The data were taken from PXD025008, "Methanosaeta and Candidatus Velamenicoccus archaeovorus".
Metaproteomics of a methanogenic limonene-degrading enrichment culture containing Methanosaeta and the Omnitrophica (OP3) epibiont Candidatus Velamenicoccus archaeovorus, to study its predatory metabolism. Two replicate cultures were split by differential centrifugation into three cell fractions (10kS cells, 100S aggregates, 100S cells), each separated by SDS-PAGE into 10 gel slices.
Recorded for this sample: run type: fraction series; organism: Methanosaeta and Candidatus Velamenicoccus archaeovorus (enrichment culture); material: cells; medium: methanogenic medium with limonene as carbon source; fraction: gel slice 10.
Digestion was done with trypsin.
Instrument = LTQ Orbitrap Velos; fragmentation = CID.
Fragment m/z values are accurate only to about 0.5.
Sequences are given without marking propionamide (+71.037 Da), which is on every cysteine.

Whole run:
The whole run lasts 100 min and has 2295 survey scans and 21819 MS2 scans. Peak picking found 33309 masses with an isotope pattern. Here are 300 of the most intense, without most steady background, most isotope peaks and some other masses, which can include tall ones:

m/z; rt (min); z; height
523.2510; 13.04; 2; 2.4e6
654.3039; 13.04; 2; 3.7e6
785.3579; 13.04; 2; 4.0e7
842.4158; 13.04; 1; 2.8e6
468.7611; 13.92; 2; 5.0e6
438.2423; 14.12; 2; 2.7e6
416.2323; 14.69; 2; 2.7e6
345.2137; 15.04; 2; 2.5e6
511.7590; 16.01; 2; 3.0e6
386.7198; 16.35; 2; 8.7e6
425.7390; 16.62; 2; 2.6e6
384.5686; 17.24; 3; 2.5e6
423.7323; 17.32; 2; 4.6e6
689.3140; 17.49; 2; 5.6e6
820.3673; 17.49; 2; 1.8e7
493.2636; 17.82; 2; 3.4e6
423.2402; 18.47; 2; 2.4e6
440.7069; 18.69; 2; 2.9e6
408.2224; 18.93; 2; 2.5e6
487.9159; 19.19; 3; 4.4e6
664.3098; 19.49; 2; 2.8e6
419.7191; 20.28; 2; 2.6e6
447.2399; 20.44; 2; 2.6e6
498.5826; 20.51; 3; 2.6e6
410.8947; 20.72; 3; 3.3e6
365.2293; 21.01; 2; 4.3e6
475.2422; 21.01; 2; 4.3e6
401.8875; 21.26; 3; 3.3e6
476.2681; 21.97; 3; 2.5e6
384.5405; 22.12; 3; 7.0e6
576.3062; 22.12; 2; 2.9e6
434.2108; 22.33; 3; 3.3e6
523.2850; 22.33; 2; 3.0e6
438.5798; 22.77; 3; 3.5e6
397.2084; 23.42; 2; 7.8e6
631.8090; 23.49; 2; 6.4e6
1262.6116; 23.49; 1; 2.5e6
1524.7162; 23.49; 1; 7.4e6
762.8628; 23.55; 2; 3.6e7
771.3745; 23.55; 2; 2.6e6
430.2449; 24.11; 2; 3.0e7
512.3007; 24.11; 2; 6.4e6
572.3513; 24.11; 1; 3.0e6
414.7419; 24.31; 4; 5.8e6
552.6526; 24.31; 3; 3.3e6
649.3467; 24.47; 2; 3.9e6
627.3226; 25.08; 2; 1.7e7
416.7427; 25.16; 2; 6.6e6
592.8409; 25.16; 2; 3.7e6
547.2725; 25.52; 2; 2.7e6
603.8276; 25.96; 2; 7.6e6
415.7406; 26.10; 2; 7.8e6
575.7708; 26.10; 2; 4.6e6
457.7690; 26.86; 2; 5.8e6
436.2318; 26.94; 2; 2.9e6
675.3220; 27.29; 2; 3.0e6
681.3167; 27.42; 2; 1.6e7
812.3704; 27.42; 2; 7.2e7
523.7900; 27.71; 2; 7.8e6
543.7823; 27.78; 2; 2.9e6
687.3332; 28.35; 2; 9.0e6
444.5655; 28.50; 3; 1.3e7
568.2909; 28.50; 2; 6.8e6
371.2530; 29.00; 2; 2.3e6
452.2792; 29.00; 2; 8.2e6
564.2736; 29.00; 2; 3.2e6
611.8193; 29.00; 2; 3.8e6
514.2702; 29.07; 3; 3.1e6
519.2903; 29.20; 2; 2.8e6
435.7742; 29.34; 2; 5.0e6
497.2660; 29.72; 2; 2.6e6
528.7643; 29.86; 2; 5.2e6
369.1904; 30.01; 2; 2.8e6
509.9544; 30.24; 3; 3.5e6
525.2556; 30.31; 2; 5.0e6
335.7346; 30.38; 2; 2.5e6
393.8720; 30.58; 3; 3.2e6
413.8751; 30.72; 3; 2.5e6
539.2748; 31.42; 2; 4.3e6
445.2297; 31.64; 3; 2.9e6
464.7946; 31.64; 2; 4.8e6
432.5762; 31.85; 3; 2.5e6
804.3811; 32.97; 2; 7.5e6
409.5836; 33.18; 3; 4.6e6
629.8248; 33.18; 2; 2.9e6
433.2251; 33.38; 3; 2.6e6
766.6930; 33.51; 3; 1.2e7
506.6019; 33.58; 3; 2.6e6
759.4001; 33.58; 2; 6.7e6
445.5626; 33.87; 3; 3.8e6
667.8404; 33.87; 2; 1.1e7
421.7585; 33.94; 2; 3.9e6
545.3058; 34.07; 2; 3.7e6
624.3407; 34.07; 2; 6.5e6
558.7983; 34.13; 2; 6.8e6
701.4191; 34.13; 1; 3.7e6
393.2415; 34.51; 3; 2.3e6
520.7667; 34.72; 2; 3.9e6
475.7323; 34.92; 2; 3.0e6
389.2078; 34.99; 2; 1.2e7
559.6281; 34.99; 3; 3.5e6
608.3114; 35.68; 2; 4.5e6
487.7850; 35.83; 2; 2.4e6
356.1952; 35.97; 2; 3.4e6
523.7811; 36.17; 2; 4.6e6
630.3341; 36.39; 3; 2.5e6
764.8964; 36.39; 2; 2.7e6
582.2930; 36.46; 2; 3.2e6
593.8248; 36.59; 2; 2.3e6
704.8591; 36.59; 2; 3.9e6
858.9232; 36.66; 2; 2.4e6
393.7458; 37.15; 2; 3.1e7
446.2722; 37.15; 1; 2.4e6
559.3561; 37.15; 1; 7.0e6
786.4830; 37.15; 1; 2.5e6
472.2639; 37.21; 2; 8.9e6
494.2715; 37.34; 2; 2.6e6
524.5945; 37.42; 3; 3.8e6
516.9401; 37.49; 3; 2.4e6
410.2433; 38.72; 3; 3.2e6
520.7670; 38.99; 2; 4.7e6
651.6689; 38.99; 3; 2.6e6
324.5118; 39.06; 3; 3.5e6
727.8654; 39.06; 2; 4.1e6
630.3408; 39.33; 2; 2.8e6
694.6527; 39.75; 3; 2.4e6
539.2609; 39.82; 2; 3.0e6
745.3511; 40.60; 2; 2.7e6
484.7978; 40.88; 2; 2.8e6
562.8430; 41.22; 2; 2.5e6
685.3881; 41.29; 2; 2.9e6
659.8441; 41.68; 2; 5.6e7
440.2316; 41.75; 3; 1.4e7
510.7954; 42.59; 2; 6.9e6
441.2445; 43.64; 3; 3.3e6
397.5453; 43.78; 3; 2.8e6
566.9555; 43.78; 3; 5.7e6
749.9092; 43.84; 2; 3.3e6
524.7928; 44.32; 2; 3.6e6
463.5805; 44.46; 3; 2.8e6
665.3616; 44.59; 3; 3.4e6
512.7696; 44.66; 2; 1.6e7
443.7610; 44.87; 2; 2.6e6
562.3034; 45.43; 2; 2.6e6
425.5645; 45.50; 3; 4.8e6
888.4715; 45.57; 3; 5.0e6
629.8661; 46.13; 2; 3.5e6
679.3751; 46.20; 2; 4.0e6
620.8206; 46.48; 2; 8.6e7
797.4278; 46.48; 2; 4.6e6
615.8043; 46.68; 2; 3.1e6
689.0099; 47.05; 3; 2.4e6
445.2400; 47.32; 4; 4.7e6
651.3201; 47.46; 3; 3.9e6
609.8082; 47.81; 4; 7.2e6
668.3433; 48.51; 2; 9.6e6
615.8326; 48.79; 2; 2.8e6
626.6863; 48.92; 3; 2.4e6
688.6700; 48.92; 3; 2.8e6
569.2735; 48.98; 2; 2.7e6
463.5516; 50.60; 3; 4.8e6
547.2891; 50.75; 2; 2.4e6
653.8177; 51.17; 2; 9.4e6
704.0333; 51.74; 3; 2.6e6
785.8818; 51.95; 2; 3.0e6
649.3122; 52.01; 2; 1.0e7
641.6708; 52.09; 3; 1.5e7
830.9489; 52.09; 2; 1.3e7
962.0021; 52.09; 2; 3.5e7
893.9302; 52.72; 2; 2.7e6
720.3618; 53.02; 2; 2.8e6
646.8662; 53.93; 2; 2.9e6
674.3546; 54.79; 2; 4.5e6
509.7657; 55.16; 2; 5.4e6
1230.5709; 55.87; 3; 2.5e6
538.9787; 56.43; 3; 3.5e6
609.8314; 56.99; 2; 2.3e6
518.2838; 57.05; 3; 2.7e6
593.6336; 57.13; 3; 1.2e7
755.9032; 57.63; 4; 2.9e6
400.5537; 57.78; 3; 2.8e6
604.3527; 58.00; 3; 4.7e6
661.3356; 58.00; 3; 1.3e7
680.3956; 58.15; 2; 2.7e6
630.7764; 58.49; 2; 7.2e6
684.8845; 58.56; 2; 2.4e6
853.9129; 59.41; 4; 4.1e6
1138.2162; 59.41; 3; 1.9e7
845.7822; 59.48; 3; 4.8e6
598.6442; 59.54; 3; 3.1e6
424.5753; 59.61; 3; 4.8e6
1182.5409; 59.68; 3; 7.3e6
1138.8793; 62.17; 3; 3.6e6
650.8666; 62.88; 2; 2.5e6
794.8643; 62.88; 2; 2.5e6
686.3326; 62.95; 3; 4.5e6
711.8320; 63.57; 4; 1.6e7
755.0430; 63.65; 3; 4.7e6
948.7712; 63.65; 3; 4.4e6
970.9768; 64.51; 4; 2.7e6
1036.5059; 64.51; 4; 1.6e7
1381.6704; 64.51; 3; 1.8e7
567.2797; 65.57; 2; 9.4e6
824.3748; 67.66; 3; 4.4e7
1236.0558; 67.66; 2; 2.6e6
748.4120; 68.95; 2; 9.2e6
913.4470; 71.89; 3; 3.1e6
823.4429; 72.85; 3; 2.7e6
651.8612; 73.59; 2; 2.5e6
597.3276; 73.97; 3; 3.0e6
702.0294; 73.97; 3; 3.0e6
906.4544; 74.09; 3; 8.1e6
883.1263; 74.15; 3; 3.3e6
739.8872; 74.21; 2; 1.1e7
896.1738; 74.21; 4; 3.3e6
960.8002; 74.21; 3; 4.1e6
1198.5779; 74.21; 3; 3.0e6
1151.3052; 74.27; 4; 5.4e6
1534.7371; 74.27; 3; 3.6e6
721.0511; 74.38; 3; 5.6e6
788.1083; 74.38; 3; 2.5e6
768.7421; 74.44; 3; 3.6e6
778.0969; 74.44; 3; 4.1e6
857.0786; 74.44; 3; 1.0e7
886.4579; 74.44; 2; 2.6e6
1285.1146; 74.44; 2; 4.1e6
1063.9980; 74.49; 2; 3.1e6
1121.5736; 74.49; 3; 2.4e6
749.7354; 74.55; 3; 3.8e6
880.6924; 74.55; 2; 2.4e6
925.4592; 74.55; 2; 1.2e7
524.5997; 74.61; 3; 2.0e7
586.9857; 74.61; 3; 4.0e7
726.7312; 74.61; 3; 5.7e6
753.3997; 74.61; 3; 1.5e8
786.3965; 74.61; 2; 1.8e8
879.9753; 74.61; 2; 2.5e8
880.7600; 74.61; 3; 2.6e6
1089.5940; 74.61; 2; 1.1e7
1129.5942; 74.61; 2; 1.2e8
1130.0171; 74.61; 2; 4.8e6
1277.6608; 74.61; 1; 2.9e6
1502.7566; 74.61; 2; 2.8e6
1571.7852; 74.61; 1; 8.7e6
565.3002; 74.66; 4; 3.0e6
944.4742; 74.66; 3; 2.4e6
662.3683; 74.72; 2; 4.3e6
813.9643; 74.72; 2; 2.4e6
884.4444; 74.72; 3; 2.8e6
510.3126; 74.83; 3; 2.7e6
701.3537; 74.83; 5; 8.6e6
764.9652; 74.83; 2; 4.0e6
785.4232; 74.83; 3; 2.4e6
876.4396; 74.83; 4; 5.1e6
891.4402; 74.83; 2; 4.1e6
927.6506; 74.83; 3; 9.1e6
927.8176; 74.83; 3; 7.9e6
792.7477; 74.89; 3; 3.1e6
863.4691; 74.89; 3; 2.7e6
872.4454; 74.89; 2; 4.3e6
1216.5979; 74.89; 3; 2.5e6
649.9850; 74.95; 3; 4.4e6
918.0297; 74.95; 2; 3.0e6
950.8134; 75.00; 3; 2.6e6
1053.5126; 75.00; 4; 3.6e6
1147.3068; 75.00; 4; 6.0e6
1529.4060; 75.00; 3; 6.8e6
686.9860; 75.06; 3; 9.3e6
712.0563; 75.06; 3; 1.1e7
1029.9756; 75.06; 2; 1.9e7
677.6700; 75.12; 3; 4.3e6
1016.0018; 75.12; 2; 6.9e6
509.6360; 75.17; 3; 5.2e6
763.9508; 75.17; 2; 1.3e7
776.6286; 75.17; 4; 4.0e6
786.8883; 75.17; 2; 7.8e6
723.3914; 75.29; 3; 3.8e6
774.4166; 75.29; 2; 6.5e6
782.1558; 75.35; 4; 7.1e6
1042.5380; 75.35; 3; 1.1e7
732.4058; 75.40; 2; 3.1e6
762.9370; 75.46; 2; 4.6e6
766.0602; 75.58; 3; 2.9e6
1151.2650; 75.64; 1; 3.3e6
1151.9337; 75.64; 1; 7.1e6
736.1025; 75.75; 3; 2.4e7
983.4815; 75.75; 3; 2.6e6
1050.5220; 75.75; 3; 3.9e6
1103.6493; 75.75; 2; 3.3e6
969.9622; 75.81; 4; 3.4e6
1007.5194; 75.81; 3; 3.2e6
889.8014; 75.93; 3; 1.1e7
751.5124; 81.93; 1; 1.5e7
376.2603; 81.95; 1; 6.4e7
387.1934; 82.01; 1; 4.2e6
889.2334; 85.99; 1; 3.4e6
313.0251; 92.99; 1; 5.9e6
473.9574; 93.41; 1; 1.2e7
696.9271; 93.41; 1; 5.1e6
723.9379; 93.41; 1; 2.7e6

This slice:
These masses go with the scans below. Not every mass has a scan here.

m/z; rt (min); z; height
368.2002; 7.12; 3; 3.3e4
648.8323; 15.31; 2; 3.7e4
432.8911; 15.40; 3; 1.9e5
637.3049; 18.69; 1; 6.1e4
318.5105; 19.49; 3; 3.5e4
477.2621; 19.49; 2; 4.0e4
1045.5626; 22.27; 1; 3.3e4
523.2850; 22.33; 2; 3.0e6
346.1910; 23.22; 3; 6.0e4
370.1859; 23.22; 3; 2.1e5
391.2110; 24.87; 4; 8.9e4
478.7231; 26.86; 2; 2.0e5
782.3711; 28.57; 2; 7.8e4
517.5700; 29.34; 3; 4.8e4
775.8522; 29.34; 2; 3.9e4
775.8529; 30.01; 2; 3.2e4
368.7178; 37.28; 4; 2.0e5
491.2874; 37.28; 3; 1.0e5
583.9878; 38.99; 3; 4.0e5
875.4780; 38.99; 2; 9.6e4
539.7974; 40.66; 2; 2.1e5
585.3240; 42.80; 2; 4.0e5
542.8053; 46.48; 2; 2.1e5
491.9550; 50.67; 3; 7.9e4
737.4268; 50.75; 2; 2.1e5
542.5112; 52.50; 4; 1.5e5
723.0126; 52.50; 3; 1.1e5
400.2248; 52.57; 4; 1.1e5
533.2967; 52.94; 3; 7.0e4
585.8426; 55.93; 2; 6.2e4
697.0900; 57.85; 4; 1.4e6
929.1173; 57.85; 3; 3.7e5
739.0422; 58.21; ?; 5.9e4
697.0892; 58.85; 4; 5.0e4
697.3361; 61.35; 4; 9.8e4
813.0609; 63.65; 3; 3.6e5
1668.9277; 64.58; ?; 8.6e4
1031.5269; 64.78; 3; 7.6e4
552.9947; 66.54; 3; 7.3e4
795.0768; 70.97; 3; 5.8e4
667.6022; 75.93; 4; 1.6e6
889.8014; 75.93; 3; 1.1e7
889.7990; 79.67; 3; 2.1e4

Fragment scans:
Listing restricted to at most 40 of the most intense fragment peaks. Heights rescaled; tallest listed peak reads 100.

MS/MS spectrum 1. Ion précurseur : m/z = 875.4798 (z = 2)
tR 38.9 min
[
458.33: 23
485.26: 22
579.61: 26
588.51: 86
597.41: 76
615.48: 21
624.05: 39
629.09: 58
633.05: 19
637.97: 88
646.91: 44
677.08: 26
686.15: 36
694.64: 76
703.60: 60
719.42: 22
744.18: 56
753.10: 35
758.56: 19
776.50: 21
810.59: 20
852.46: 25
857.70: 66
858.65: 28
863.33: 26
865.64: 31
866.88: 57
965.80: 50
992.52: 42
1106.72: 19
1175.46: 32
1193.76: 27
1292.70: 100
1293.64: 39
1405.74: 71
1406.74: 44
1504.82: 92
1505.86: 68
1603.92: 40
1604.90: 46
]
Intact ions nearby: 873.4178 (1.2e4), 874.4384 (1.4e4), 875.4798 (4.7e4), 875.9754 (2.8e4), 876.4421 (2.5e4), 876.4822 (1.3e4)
Suggested sequence: RTINSFGSENSVLVVK
Est. probability: 99%
Annotated peaks:
458.33	y4
485.26	b4
597.41	b11 2+
646.91	b12 2+
703.60	b13 2+
719.42	b6
753.10	b14 2+
758.56	y7
776.50	b7
863.33	b8
866.88	prec-H2O 2+
992.52	b9
1106.72	b10
1193.76	b11
1292.70	b12
1293.64	b12 isotope
1405.74	b13
1406.74	b13 isotope
1504.82	b14
1505.86	b14 isotope
1603.92	b15
1604.90	b15 isotope

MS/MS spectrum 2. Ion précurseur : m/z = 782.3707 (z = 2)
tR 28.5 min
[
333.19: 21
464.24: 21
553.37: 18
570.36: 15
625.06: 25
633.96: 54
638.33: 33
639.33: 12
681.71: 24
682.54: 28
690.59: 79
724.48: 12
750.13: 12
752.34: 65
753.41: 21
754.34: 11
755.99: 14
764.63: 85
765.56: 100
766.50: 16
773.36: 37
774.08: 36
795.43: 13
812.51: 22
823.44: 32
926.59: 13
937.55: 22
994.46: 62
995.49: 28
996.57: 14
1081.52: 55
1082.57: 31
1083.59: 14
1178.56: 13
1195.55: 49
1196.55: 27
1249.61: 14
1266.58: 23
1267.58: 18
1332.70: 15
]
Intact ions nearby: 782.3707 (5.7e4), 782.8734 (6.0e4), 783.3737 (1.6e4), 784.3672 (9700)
Suggested sequence: ALIANSGNANCMTGR
Est. probability: 99%
Annotated peaks:
333.19	y3
464.24	y4
553.37	b6-NH3
570.36	b6
625.06	y12-H2O 2+
633.96	y12 2+
638.33	y5
639.33	y5 isotope
690.59	y13 2+
724.48	b8-NH3
752.34	y6
753.41	y6 isotope
773.36	prec-H2O 2+
795.43	b9-NH3
812.51	b9
823.44	y7
926.59	b10
937.55	y8
994.46	y9
995.49	y9 isotope
1081.52	y10
1082.57	y10 isotope
1178.56	y11-NH3
1195.55	y11
1196.55	y11 isotope
1249.61	y12-NH3
1266.58	y12
1267.58	y12 isotope
1332.70	b13

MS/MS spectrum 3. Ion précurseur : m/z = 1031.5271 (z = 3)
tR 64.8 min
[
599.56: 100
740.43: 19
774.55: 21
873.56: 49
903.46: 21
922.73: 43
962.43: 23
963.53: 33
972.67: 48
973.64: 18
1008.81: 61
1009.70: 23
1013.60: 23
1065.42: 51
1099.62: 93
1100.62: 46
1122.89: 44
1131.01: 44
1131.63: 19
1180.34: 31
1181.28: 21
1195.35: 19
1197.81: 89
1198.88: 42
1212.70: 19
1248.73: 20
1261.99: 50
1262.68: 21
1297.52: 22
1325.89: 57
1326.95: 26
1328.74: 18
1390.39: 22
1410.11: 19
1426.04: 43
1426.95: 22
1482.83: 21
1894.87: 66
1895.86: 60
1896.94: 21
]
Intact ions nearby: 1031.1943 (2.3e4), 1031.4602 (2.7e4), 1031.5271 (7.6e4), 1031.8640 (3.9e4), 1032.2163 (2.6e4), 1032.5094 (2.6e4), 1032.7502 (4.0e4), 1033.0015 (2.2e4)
Suggested sequence: no confident match

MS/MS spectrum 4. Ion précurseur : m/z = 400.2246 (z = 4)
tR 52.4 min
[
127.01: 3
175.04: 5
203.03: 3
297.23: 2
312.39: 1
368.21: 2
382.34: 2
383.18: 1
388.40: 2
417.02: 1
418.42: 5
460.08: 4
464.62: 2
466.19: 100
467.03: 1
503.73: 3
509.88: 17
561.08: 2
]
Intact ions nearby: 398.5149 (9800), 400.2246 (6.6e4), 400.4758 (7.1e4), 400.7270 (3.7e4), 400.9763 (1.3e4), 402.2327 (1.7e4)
Suggested sequence: AMFKDGILEVHLPK
Est. probability: 99%
Annotated peaks:
175.04	a2
203.03	b2
382.34	b7 2+
418.42	y7 2+
466.19	y12 3+
509.88	y13 3+

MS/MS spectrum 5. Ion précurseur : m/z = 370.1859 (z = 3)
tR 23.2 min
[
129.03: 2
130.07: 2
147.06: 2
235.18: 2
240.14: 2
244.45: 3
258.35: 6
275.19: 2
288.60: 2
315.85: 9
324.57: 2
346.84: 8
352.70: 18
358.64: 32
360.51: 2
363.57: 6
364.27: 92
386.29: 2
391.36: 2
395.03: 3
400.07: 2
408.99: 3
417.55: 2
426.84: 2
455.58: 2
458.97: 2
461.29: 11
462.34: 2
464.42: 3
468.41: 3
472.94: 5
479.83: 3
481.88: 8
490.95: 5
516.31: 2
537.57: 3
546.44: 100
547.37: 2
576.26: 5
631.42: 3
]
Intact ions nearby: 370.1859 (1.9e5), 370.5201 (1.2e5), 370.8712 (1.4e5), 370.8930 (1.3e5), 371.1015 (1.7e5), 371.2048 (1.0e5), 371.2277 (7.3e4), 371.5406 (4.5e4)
Suggested sequence: QKFEDWQK
Est. probability: 99%
Annotated peaks:
147.06	y1
275.19	y2
288.60	y4 2+
315.85	b5-H2O 2+
364.27	prec-H2O 3+
461.29	y3
462.34	y3 isotope
481.88	b7 2+ or y7-H2O 2+
490.95	y7 2+
576.26	y4

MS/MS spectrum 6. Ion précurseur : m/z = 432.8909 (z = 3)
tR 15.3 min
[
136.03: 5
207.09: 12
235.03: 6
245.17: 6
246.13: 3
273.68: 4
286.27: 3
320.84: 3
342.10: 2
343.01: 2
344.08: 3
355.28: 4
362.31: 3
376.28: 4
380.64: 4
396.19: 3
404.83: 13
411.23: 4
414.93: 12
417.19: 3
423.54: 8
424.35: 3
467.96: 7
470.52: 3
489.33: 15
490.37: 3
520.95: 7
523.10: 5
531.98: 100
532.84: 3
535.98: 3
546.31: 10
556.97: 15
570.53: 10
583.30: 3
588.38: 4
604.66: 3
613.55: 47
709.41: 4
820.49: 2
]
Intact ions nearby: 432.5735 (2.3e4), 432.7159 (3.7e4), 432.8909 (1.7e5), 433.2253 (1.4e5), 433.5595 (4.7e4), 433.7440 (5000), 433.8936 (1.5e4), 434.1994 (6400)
Suggested sequence: AYKPQYGPGTSK
Est. probability: 99%
Annotated peaks:
136.03	Imm-Y
207.09	a2
245.17	y5 2+
273.68	y6 2+
376.28	b6 2+
404.83	b7 2+
467.96	y9 2+
489.33	y5
490.37	y5 isotope
531.98	y10 2+
546.31	y6
588.38	b5
613.55	y11 2+
709.41	y7

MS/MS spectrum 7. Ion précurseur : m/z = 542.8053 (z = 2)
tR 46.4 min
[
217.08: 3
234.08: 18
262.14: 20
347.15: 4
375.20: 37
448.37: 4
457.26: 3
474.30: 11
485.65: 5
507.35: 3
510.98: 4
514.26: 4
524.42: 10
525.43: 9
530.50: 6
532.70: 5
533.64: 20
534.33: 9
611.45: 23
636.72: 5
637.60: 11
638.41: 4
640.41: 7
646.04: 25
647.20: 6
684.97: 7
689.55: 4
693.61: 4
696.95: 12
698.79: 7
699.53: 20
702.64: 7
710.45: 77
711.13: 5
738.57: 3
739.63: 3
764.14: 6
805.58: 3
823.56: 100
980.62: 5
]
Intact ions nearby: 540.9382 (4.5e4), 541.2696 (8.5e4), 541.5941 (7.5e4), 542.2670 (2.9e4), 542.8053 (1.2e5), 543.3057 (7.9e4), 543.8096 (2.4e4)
Suggested sequence: NFIVYTSLK
Est. probability: 99%
Annotated peaks:
234.08	a2
262.14	b2
375.20	b3
448.37	y4
457.26	b4-NH3
474.30	b4
533.64	prec-H2O 2+
611.45	y5
710.45	y6
805.58	y7-H2O
823.56	y7

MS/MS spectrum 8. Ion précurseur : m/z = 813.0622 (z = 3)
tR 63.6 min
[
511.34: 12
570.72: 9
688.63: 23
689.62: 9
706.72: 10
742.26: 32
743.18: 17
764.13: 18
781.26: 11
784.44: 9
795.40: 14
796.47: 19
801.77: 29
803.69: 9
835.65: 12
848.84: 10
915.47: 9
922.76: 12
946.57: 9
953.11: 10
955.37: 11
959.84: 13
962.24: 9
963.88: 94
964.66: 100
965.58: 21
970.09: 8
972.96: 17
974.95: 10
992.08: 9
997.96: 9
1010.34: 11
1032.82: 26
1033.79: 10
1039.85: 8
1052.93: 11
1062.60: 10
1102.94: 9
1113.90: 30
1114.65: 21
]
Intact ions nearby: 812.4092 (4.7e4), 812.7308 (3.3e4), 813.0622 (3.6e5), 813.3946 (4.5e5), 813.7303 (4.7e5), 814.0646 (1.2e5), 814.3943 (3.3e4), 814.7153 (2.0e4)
Suggested sequence: PLYHPDYVFDQVEQADKTGSK
Est. probability: 75%
Annotated peaks:
511.34	b4
688.63	b11 2+
915.47	y16 2+
959.84	b16 2+
963.88	y17 2+
1032.82	y18 2+
1062.60	y10
1102.94	b19 2+

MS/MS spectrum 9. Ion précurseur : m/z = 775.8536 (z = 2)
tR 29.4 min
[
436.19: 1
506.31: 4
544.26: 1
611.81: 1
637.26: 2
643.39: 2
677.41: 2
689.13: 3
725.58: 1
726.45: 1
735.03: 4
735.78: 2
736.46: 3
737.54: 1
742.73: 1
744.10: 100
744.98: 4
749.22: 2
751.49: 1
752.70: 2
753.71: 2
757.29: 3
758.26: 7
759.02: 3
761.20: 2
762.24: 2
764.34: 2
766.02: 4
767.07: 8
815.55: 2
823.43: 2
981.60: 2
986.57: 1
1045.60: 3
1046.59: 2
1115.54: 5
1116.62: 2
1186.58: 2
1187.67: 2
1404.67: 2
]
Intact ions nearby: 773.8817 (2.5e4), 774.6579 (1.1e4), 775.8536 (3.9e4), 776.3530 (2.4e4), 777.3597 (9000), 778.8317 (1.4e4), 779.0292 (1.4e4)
Suggested sequence: YRADMVSYEAM[Oxidation]AK
Est. probability: 90%
Annotated peaks:
506.31	b4
736.46	b6
737.54	b6 isotope
767.07	prec-H2O 2+
823.43	b7
1045.60	y9
1046.59	y9 isotope
1115.54	b9
1116.62	b9 isotope
1186.58	b10
1187.67	b10 isotope
1404.67	b12

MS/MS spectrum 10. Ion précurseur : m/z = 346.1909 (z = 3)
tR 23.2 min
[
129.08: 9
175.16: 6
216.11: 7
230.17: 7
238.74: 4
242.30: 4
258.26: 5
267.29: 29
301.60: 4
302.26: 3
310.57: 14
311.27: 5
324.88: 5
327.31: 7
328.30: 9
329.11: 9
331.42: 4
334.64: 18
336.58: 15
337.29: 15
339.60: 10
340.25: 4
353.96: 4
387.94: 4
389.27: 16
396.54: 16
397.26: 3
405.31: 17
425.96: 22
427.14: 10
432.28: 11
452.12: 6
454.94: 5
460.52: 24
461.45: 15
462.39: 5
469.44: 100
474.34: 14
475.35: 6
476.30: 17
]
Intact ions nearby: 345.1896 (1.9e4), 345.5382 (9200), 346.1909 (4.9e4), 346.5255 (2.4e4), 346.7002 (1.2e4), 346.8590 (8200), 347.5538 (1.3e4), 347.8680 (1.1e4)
Suggested sequence: VKWFSNQK
Est. probability: 95%
Annotated peaks:
129.08	y1-H2O
238.74	y4 2+
324.88	b5 2+
389.27	y3
405.31	y6 2+
469.44	y7 2+
476.30	y4

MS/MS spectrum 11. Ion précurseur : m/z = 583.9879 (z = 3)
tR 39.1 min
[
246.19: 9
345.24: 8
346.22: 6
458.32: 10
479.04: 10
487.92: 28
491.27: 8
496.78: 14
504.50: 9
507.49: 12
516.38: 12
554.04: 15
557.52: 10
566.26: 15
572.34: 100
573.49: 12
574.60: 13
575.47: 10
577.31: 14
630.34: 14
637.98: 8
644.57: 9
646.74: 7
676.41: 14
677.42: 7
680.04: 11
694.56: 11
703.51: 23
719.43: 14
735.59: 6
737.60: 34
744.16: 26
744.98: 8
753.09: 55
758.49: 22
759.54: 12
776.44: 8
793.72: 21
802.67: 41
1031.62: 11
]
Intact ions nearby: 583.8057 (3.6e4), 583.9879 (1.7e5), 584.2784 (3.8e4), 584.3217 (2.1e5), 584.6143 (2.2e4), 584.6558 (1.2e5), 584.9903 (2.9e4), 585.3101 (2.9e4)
The same neutral mass as scan 1, in a different charge state and at about the same time. The peaks in common include that scan's b6, b7, b12 2+, b13 2+, b14 2+, y4 and y7.
Suggested sequence: RTINSFGSENSVLVVK
Est. probability: 99%
Annotated peaks:
246.19	y2
345.24	y3
458.32	y4
487.92	y9 2+ or b9-H2O 2+
496.78	b9 2+
507.49	y10-H2O 2+
516.38	y10 2+
554.04	b10 2+
557.52	y5
572.34	b5
573.49	b5 isotope
637.98	b12-H2O 2+
644.57	y6
646.74	b12 2+
694.56	b13-H2O 2+
703.51	b13 2+
719.43	b6
744.16	b14-H2O 2+
753.09	b14 2+
758.49	y7
759.54	y7 isotope
776.44	b7
802.67	b15 2+
1031.62	y10

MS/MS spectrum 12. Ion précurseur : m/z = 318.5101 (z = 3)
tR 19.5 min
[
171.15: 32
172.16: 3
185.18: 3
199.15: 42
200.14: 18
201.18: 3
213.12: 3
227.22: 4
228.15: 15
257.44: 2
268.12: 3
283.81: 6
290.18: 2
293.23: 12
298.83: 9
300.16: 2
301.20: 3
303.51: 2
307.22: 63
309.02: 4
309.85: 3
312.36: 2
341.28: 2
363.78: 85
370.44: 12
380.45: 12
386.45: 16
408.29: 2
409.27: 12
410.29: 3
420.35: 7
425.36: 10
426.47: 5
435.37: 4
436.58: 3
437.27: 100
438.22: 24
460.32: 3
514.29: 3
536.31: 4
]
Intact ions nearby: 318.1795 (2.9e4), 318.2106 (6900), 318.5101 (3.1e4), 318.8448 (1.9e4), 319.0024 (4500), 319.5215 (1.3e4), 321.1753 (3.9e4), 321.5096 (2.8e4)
Suggested sequence: NLLVSDHR
Est. probability: 98%
Annotated peaks:
171.15	b3 2+
228.15	b2
307.22	y5 2+
341.28	b3
363.78	y6 2+
409.27	y3-H2O
410.29	y3-H2O isotope
420.35	y7 2+
514.29	y4

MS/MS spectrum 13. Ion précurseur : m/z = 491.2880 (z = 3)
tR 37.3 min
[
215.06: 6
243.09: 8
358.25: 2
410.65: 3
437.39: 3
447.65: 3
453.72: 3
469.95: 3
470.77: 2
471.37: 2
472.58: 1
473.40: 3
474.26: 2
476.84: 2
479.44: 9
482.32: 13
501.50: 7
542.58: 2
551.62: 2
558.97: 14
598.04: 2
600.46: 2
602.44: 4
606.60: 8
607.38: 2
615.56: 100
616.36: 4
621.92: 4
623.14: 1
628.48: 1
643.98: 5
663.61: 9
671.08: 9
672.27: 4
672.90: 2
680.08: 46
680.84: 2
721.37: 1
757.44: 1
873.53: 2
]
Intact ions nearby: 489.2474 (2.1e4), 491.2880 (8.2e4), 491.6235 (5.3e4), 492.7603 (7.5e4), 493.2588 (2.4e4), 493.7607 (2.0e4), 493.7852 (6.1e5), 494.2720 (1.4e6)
Suggested sequence: IEIDKSAIGRLEK
Est. probability: 99%
Annotated peaks:
215.06	a2
243.09	b2
410.65	y11 3+
437.39	y8 2+
453.72	y12 3+
501.50	y9 2+
542.58	b10 2+
558.97	y10 2+
602.44	y5
606.60	y11-H2O 2+
615.56	y11 2+
663.61	b12 2+
671.08	y12-H2O 2+
680.08	y12 2+
757.44	b7
873.53	y8

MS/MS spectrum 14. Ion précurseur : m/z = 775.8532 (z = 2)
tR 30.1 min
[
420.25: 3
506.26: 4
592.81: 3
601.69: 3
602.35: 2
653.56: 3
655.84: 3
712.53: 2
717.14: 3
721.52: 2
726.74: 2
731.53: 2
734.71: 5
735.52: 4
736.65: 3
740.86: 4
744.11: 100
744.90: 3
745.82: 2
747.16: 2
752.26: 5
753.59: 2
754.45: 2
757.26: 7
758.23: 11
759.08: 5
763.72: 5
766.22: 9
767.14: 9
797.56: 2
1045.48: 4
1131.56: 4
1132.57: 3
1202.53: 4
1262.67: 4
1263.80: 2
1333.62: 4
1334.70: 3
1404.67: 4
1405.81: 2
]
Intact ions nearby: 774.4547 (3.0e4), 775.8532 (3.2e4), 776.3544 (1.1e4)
The same precursor as scan 9. A modification may sit on another residue here, which would move the fragments between the two sites. Recurring here: scan 9's b4, b12 and y9.
Suggested sequence: YRADM[Oxidation]VSYEAMAK
Est. probability: 99%
Annotated peaks:
420.25	y4
506.26	b4
752.26	b6
767.14	prec-H2O 2+
1045.48	y9
1131.56	b9
1132.57	b9 isotope
1202.53	b10
1333.62	b11
1334.70	b11 isotope
1404.67	b12
1405.81	b12 isotope

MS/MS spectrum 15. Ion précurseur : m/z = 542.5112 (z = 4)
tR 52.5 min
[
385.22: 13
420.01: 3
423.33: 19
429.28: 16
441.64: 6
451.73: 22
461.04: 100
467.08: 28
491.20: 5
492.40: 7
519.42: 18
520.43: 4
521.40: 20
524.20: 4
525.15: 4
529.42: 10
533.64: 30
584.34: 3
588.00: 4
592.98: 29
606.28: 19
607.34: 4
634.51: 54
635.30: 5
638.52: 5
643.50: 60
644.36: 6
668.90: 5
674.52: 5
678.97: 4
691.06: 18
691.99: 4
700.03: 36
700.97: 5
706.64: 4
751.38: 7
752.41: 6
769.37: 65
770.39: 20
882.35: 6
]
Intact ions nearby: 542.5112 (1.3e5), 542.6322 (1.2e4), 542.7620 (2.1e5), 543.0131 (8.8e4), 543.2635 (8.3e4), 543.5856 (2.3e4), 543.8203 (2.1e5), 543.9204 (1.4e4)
Suggested sequence: VHGHFGSAPFFTIYDTENK
Est. probability: 99%
Annotated peaks:
385.22	y6 2+
429.28	b12 3+
467.08	b13 3+
491.20	y4
519.42	b10 2+
521.40	b14 3+
592.98	b11 2+
606.28	y5
607.34	y5 isotope
634.51	b12-H2O 2+
643.50	b12 2+
691.06	b13-H2O 2+
700.03	b13 2+
751.38	y6-H2O
769.37	y6
770.39	y6 isotope
882.35	y7

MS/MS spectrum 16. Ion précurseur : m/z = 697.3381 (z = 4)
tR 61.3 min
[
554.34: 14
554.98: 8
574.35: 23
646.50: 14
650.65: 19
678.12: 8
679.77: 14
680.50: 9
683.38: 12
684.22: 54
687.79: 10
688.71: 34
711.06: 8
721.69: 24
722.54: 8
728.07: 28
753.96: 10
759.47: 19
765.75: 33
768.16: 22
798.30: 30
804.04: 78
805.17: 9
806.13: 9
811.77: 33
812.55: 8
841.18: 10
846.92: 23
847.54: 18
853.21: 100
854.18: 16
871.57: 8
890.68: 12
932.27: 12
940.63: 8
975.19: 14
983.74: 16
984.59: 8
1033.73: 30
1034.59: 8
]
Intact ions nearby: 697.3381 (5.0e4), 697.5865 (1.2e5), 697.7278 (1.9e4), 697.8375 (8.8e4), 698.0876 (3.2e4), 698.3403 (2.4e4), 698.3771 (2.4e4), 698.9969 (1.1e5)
Suggested sequence: NDFDLTKGDGTSN[Deamidated]EDRISVFNSVVR
Est. probability: 40%
Runners-up: NDFDLTKGDGTSNEDRISVFNSVVR at M+1 - 30%; N[Deamidated]DFDLTKGDGTSNEDRISVFNSVVR - 20%
Annotated peaks, taking the likeliest candidate:
574.35	y5
646.50	y11 2+
684.22	b13 2+
711.06	y12 2+
765.75	y21 3+
804.04	y22 3+
811.77	y14 2+
853.21	y23 3+
871.57	b24 3+
940.63	b17 2+
1033.73	b19 2+

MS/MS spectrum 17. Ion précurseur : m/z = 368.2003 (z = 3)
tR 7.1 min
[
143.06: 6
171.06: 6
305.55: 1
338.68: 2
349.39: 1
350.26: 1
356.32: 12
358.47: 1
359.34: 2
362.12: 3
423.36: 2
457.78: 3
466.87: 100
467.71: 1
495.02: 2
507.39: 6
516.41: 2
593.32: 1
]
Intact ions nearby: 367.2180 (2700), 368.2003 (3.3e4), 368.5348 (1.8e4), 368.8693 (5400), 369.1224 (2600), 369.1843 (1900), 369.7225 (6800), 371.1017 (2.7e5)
Suggested sequence: AVSTGGTRPEK
Est. probability: 85%
Annotated peaks:
143.06	a2
171.06	b2
356.32	y3-NH3
457.78	y9-H2O 2+
466.87	y9 2+
507.39	y10-H2O 2+
516.41	y10 2+

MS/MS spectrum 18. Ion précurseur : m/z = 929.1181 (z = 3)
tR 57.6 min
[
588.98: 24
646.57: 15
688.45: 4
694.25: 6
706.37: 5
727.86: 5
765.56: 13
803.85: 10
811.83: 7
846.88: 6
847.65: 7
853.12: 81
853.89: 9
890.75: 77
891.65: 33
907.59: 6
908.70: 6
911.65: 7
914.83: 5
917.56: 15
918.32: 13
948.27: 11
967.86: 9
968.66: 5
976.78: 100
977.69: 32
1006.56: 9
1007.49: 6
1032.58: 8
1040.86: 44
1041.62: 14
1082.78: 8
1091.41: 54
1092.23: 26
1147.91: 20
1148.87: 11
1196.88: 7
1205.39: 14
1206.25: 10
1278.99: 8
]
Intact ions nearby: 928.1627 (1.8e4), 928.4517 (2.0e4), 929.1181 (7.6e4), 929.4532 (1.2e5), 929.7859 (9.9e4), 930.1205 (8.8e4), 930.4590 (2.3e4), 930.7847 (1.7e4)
Suggested sequence: NDFDLTKGDGTSNEDRISVFNSVVR
Est. probability: 99%
Annotated peaks:
588.98	y10 2+
646.57	y11 2+
694.25	y19 3+
706.37	b6
727.86	y20 3+
765.56	y21 3+
803.85	y22 3+
853.12	y23 3+ or y15-H2O 2+
890.75	y16 2+
907.59	y8
948.27	y17 2+
976.78	y18 2+
1006.56	b9
1007.49	b9 isotope
1040.86	y19 2+
1091.41	y20 2+
1147.91	y21 2+
1205.39	y22 2+
1278.99	y23 2+

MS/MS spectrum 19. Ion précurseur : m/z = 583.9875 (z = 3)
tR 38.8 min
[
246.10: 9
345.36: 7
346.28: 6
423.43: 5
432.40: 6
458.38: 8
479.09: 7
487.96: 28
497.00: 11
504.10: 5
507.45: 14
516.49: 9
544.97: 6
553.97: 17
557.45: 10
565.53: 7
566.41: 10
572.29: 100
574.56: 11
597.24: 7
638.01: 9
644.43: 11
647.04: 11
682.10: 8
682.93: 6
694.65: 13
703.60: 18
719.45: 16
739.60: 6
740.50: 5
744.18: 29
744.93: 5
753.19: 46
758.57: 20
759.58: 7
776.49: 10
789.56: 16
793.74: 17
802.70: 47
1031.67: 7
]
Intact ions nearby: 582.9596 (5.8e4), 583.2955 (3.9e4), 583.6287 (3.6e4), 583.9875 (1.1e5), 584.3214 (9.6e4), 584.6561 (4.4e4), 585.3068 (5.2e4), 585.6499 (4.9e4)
The same precursor as scan 11 and at about the same time. Recurring here: scan 11's y2, y3, y4, y5, y6, y7, y10 and y10 2+.
Suggested sequence: RTINSFGSENSVLVVK
Est. probability: 99%
Annotated peaks:
246.10	y2
345.36	y3
423.43	b8-H2O 2+
432.40	b8 2+
458.38	y4
487.96	y9 2+ or b9-H2O 2+
497.00	b9 2+
507.45	y10-H2O 2+
516.49	y10 2+
544.97	b10-H2O 2+
553.97	b10 2+
557.45	y5
572.29	b5
597.24	b11 2+
638.01	b12-H2O 2+
644.43	y6
647.04	b12 2+
703.60	b13 2+
719.45	b6
753.19	b14 2+
758.57	y7
759.58	y7 isotope
776.49	b7
802.70	b15 2+
1031.67	y10

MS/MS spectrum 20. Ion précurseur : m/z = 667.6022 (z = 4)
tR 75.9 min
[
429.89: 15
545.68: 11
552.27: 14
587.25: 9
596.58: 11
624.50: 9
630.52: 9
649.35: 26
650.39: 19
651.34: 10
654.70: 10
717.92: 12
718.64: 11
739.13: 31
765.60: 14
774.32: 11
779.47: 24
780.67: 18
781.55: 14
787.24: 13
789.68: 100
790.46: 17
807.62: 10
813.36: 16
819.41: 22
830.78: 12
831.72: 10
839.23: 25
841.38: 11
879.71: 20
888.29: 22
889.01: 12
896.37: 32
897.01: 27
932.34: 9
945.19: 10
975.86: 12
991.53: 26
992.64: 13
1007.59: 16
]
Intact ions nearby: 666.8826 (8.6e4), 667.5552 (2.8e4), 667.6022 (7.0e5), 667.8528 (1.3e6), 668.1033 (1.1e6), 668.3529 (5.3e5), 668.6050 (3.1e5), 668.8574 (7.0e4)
Suggested sequence: VLLYGTASADVTQDIIDLLNNQYK
Est. probability: 90%
Annotated peaks:
552.27	y4
596.58	b12 2+
649.35	y5-NH3
717.92	b14 2+
739.13	y12 2+
765.60	b15-H2O 2+
779.47	y6
789.68	y13 2+
839.23	y14 2+
896.37	y15 2+
932.34	y16 2+
945.19	b18 2+
975.86	y17 2+
991.53	b10
992.64	b10 isotope
1007.59	y8

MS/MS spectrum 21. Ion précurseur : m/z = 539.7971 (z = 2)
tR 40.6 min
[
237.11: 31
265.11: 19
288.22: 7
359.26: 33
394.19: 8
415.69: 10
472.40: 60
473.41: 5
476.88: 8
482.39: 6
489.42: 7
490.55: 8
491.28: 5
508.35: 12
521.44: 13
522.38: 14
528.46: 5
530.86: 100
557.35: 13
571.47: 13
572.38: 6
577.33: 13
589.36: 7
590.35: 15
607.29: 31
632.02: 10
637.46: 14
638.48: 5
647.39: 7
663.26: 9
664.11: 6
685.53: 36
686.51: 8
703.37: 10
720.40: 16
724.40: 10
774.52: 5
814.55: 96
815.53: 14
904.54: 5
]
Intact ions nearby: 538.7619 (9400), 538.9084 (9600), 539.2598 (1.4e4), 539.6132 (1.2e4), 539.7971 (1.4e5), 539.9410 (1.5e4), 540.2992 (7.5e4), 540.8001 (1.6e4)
Suggested sequence: TYENVIALR
Est. probability: 99%
Annotated peaks:
237.11	a2
265.11	b2
288.22	y2
359.26	y3
394.19	b3
472.40	y4
473.41	y4 isotope
489.42	y8 2+
491.28	b4-NH3
508.35	b4
530.86	prec-H2O 2+
571.47	y5
572.38	y5 isotope
589.36	b5-H2O
590.35	b5-NH3
607.29	b5
685.53	y6
686.51	y6 isotope
703.37	b6-NH3
720.40	b6
774.52	b7-NH3
814.55	y7
815.53	y7 isotope
904.54	b8

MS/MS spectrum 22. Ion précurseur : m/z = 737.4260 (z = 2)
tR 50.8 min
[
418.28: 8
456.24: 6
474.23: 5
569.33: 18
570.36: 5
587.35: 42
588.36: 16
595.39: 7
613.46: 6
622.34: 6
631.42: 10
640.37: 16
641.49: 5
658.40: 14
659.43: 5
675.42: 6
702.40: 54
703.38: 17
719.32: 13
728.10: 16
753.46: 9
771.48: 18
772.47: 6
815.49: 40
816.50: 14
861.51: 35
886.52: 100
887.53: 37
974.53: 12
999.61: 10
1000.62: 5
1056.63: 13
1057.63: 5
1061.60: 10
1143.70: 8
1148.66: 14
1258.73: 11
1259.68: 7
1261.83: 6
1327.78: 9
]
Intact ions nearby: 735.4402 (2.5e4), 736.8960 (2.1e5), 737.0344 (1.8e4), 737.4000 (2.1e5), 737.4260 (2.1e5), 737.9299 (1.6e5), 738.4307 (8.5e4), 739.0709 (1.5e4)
Suggested sequence: VLLSSIEGSAVTAVK
Est. probability: 99%
Annotated peaks:
418.28	y4
588.36	y6
595.39	b6-H2O
613.46	b6
622.34	y13-H2O 2+
631.42	y13 2+
658.40	y7-NH3
659.43	y7-NH3 isotope
675.42	y7
771.48	a8
861.51	y9
886.52	b9
887.53	b9 isotope
974.53	y10
1056.63	b11
1057.63	b11 isotope
1061.60	y11
1148.66	y12
1261.83	y13
1327.78	b14

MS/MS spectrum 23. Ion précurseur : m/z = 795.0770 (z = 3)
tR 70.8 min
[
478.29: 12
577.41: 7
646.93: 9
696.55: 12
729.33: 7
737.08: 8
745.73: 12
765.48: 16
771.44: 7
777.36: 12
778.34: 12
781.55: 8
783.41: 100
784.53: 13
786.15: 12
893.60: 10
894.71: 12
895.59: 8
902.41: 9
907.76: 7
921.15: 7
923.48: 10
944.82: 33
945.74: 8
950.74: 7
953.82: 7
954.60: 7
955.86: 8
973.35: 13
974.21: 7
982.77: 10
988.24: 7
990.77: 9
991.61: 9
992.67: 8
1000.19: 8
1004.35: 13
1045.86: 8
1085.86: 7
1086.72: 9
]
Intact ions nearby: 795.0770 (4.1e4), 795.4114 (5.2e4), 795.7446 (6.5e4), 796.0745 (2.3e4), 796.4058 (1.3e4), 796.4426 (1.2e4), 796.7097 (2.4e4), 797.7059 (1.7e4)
Suggested sequence: FAAIAEDAGADIFVVQSTVTTTR
Est. probability: 90%
Annotated peaks:
478.29	y4
577.41	y5
646.93	b13 2+
696.55	b14 2+
737.08	b15-H2O 2+
765.48	y7
771.44	b8-H2O
893.60	y8
944.82	b19-H2O 2+
953.82	b19 2+
955.86	y18 2+
1004.35	b20 2+
1045.86	b21-H2O 2+

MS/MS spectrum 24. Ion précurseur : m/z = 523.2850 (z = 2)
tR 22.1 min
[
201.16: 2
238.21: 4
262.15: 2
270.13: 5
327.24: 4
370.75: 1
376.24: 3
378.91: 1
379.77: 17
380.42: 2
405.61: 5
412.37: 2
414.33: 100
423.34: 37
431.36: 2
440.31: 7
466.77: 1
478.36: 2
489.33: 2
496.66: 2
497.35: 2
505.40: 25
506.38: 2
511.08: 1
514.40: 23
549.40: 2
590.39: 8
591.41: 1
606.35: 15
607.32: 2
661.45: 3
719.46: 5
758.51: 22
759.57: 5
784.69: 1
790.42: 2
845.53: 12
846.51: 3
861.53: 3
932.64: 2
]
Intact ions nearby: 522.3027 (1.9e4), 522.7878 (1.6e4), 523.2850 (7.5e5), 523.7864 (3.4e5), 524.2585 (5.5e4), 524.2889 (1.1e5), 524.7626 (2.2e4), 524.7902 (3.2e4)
Suggested sequence: IAAALGATDSR
Est. probability: 99%
Annotated peaks:
238.21	b3-H2O
327.24	b4
423.34	b5-NH3
440.31	b5
478.36	y4
497.35	b6
514.40	prec-H2O 2+
549.40	y5
606.35	y6
607.32	y6 isotope
719.46	y7
861.53	y9
932.64	y10

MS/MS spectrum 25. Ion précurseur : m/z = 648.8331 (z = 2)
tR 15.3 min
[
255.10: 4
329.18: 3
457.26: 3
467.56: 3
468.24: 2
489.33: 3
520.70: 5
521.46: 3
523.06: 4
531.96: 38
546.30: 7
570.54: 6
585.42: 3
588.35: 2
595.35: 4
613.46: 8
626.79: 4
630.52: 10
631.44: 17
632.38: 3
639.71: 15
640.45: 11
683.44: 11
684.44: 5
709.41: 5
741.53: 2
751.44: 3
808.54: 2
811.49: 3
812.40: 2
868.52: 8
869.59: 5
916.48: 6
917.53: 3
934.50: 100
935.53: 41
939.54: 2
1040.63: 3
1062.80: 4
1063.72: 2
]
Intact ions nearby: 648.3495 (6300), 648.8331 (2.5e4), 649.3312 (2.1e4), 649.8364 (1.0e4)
The same neutral mass as scan 6, in a different charge state and at about the same time. Shared peaks include that scan's b5, y5, y6, y7, y10 2+ and y11 2+.
Suggested sequence: AYKPQYGPGTSK
Est. probability: 99%
Annotated peaks:
489.33	y5
531.96	y10 2+
546.30	y6
570.54	b5-H2O
588.35	b5
613.46	y11 2+
639.71	prec-H2O 2+
709.41	y7
751.44	b6
808.54	b7
916.48	y9-H2O
934.50	y9
935.53	y9 isotope

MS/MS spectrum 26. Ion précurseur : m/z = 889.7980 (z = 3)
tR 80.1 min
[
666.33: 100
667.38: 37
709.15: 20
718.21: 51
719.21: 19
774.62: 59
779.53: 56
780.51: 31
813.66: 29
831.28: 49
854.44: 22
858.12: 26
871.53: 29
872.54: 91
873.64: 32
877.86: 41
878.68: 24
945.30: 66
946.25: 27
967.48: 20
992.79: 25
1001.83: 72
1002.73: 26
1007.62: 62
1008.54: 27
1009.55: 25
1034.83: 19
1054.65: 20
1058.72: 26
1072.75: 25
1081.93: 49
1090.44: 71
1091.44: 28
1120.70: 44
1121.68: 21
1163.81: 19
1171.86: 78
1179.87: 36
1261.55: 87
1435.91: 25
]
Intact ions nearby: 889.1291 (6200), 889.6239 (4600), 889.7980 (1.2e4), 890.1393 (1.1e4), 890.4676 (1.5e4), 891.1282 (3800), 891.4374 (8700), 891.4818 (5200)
The same neutral mass as scan 20, at another charge, but 4 min later. Shared peaks include scan 20's b14 2+, b18 2+, y6 and y8.
Suggested sequence: VLLYGTASADVTQDIIDLLNNQYK
Est. probability: 90%
Annotated peaks:
666.33	y5
667.38	y5 isotope
709.15	b14-H2O 2+
718.21	b14 2+
774.62	b15 2+
779.53	y6
780.51	y6 isotope
831.28	b16 2+
945.30	b18 2+
992.79	b19-H2O 2+
1001.83	b19 2+
1007.62	y8
1008.54	y8 isotope
1058.72	b20 2+
1072.75	b11-H2O
1090.44	y20 2+ or b11
1120.70	y9
1121.68	y9 isotope
1171.86	y21 2+
1179.87	b22 2+
1261.55	b23 2+

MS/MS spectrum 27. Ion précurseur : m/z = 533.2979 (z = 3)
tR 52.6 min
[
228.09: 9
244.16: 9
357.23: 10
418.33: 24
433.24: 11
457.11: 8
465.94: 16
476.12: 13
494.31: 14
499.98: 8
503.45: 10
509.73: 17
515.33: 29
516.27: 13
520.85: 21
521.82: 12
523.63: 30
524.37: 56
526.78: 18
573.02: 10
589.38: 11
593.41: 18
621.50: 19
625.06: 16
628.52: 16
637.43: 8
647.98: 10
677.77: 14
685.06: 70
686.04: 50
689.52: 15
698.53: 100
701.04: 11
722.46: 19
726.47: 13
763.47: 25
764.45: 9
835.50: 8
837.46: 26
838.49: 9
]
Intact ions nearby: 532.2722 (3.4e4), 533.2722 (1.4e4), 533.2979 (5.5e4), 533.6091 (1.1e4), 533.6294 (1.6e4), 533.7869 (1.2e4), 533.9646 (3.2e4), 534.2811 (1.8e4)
Suggested sequence: AMFKDGILEVHLPK
Est. probability: 99%
Annotated peaks:
244.16	y2
357.23	y3
418.33	y7 2+
465.94	y8-H2O 2+ or y12 3+
494.31	y4
503.45	y9 2+ or b9 2+
593.41	y5
621.50	b11 2+
625.06	y11 2+
698.53	y12 2+
722.46	y6
726.47	b13 2+
763.47	b7
764.45	b7 isotope
835.50	y7

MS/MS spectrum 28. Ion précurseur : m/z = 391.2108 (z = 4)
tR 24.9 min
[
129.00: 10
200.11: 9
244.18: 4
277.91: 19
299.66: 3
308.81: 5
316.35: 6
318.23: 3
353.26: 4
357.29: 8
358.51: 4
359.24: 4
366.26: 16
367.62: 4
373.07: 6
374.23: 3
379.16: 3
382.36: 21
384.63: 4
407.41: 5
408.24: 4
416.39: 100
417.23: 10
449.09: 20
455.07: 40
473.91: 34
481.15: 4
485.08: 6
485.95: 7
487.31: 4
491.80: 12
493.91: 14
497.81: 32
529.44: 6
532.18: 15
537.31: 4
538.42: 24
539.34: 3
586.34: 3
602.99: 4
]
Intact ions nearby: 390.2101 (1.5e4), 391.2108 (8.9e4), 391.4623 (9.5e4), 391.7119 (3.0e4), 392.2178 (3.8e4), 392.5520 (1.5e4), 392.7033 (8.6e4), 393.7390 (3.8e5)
Suggested sequence: AKTGEEDPVKVFNK
Est. probability: 99%
Annotated peaks:
129.00	y1-H2O
200.11	b2
277.91	y7 3+
357.29	b7-H2O 2+
366.26	b7 2+
416.39	y7 2+
455.07	y12 3+
473.91	y8 2+
487.31	b5
497.81	y13 3+
538.42	y9 2+
602.99	y10 2+

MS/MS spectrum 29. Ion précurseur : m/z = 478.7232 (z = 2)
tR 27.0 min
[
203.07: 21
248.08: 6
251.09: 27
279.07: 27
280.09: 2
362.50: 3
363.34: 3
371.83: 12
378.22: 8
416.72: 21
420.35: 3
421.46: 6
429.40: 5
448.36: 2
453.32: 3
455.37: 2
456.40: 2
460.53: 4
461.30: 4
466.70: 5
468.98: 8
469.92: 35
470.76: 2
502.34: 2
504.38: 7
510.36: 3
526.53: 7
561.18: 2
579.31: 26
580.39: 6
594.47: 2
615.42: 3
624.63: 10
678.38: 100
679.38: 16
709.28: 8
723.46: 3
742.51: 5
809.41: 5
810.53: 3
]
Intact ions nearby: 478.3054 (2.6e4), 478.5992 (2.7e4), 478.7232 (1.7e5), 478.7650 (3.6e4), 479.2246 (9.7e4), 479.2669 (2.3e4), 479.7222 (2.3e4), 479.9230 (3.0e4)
Suggested sequence: FMVTDDTK
Est. probability: 99%
Annotated peaks:
248.08	y2
251.09	a2
279.07	b2
363.34	y3
378.22	b3
469.92	prec-H2O 2+
579.31	y5
580.39	y5 isotope
678.38	y6
679.38	y6 isotope
709.28	b6
809.41	y7
810.53	y7 isotope

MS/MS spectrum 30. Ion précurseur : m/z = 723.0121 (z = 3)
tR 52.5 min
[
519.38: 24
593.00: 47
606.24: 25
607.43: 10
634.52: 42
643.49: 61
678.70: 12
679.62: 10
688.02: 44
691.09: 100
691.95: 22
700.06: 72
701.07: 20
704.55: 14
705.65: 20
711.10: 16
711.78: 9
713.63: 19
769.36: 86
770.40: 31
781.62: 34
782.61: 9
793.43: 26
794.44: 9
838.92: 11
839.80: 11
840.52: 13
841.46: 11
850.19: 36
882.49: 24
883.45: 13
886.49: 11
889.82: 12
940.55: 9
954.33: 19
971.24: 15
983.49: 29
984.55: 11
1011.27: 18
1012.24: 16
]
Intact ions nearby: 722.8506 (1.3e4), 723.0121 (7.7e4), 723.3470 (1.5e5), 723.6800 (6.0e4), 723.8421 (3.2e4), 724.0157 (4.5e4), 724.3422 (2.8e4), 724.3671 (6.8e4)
The same neutral mass as scan 15, in a different charge state and at about the same time. Shared peaks include that scan's b10 2+, b11 2+, b12 2+, b13 2+, y5, y6 and y7.
Suggested sequence: VHGHFGSAPFFTIYDTENK
Est. probability: 99%
Annotated peaks:
519.38	b10 2+
593.00	b11 2+
606.24	y5
607.43	y5 isotope
634.52	b12-H2O 2+
643.49	b12 2+
688.02	y11 2+
691.09	b13-H2O 2+
700.06	b13 2+
769.36	y6
770.40	y6 isotope
781.62	b14 2+
793.43	b8
794.44	b8 isotope
838.92	b15 2+
882.49	y7
883.45	y7 isotope
983.49	y8
984.55	y8 isotope
1011.27	b18 2+

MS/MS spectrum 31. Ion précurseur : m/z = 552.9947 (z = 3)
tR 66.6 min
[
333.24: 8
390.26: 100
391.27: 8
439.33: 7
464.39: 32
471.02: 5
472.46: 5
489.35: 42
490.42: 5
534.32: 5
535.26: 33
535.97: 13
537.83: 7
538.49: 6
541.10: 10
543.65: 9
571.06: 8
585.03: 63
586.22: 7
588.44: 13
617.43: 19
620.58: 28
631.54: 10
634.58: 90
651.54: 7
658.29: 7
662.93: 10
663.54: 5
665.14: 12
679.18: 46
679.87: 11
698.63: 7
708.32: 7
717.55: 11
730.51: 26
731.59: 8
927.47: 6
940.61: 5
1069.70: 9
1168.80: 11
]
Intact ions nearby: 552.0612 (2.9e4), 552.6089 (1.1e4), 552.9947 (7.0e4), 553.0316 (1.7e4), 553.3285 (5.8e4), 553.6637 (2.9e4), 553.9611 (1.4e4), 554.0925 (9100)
Suggested sequence: LKLEFVPLEVVGASR
Est. probability: 99%
Annotated peaks:
333.24	y3
390.26	y4
391.27	y4 isotope
464.39	y9 2+
471.02	b8 2+
489.35	y5
490.42	y5 isotope
535.26	b9 2+
585.03	b10 2+
588.44	y6
631.54	b5
634.58	b11 2+
662.93	b12 2+
698.63	b13 2+
708.32	y13 2+
717.55	y7
730.51	b6
731.59	b6 isotope
927.47	y9
940.61	b8
1069.70	b9
1168.80	b10

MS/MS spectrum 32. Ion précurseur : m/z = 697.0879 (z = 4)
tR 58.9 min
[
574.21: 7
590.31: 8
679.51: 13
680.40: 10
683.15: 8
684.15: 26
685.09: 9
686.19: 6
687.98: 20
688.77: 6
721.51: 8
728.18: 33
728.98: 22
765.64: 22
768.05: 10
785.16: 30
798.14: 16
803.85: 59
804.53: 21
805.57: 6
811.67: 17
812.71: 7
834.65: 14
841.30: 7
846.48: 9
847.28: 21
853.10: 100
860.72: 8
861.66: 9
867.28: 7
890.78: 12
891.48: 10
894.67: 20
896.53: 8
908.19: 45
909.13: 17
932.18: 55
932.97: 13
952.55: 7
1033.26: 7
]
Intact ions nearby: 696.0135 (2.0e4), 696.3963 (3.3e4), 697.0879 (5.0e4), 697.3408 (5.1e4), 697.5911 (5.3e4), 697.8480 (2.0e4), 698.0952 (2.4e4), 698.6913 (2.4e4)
The same neutral mass as scan 18, at another charge. The peaks in common include scan 18's y16 2+, y20 3+, y21 3+ and y22 3+.
Suggested sequence: NDFDLTKGDGTSNEDRISVFNSVVR
Est. probability: 99%
Annotated peaks:
574.21	y5
683.15	b13 2+ or b19-H2O 3+
721.51	y6
728.18	y20 3+
765.64	y21 3+
768.05	y13 2+
803.85	y22 3+
811.67	y14 2+
853.10	y23 3+ or y15-H2O 2+
890.78	y16 2+
891.48	b8
1033.26	b19 2+

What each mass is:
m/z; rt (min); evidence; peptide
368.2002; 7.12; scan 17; AVSTGGTRPEK
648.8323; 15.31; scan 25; AYKPQYGPGTSK
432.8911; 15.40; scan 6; AYKPQYGPGTSK
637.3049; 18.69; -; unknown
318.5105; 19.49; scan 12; NLLVSDHR
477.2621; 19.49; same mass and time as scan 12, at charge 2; NLLVSDHR
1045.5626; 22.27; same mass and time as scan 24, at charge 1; IAAALGATDSR
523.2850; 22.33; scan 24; IAAALGATDSR
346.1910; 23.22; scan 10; VKWFSNQK
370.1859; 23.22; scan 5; QKFEDWQK
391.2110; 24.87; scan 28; AKTGEEDPVKVFNK
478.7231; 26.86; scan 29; FMVTDDTK
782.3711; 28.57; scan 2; ALIANSGNANCMTGR
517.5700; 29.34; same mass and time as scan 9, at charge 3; YRADMVSYEAM[Oxidation]AK
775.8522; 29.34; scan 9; YRADMVSYEAM[Oxidation]AK
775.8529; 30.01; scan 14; YRADM[Oxidation]VSYEAMAK
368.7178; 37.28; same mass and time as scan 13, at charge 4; IEIDKSAIGRLEK
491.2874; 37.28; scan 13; IEIDKSAIGRLEK
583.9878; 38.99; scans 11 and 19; RTINSFGSENSVLVVK
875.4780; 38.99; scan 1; RTINSFGSENSVLVVK
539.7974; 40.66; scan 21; TYENVIALR
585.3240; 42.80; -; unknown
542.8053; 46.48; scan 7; NFIVYTSLK
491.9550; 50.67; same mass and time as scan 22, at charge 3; VLLSSIEGSAVTAVK
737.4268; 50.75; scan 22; VLLSSIEGSAVTAVK
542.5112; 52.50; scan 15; VHGHFGSAPFFTIYDTENK
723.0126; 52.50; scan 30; VHGHFGSAPFFTIYDTENK
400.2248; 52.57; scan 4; AMFKDGILEVHLPK
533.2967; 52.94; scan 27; AMFKDGILEVHLPK
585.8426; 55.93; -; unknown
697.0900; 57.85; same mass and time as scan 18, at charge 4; NDFDLTKGDGTSNEDRISVFNSVVR
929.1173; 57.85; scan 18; NDFDLTKGDGTSNEDRISVFNSVVR
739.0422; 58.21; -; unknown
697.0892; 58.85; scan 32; NDFDLTKGDGTSNEDRISVFNSVVR
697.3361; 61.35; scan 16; NDFDLTKGDGTSN[Deamidated]EDRISVFNSVVR (modification uncertain)
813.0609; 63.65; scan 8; PLYHPDYVFDQVEQADKTGSK (uncertain)
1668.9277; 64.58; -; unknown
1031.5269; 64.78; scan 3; unknown
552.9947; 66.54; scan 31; LKLEFVPLEVVGASR
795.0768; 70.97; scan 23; FAAIAEDAGADIFVVQSTVTTTR
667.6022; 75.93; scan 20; VLLYGTASADVTQDIIDLLNNQYK
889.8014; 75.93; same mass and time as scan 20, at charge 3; VLLYGTASADVTQDIIDLLNNQYK
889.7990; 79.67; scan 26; VLLYGTASADVTQDIIDLLNNQYK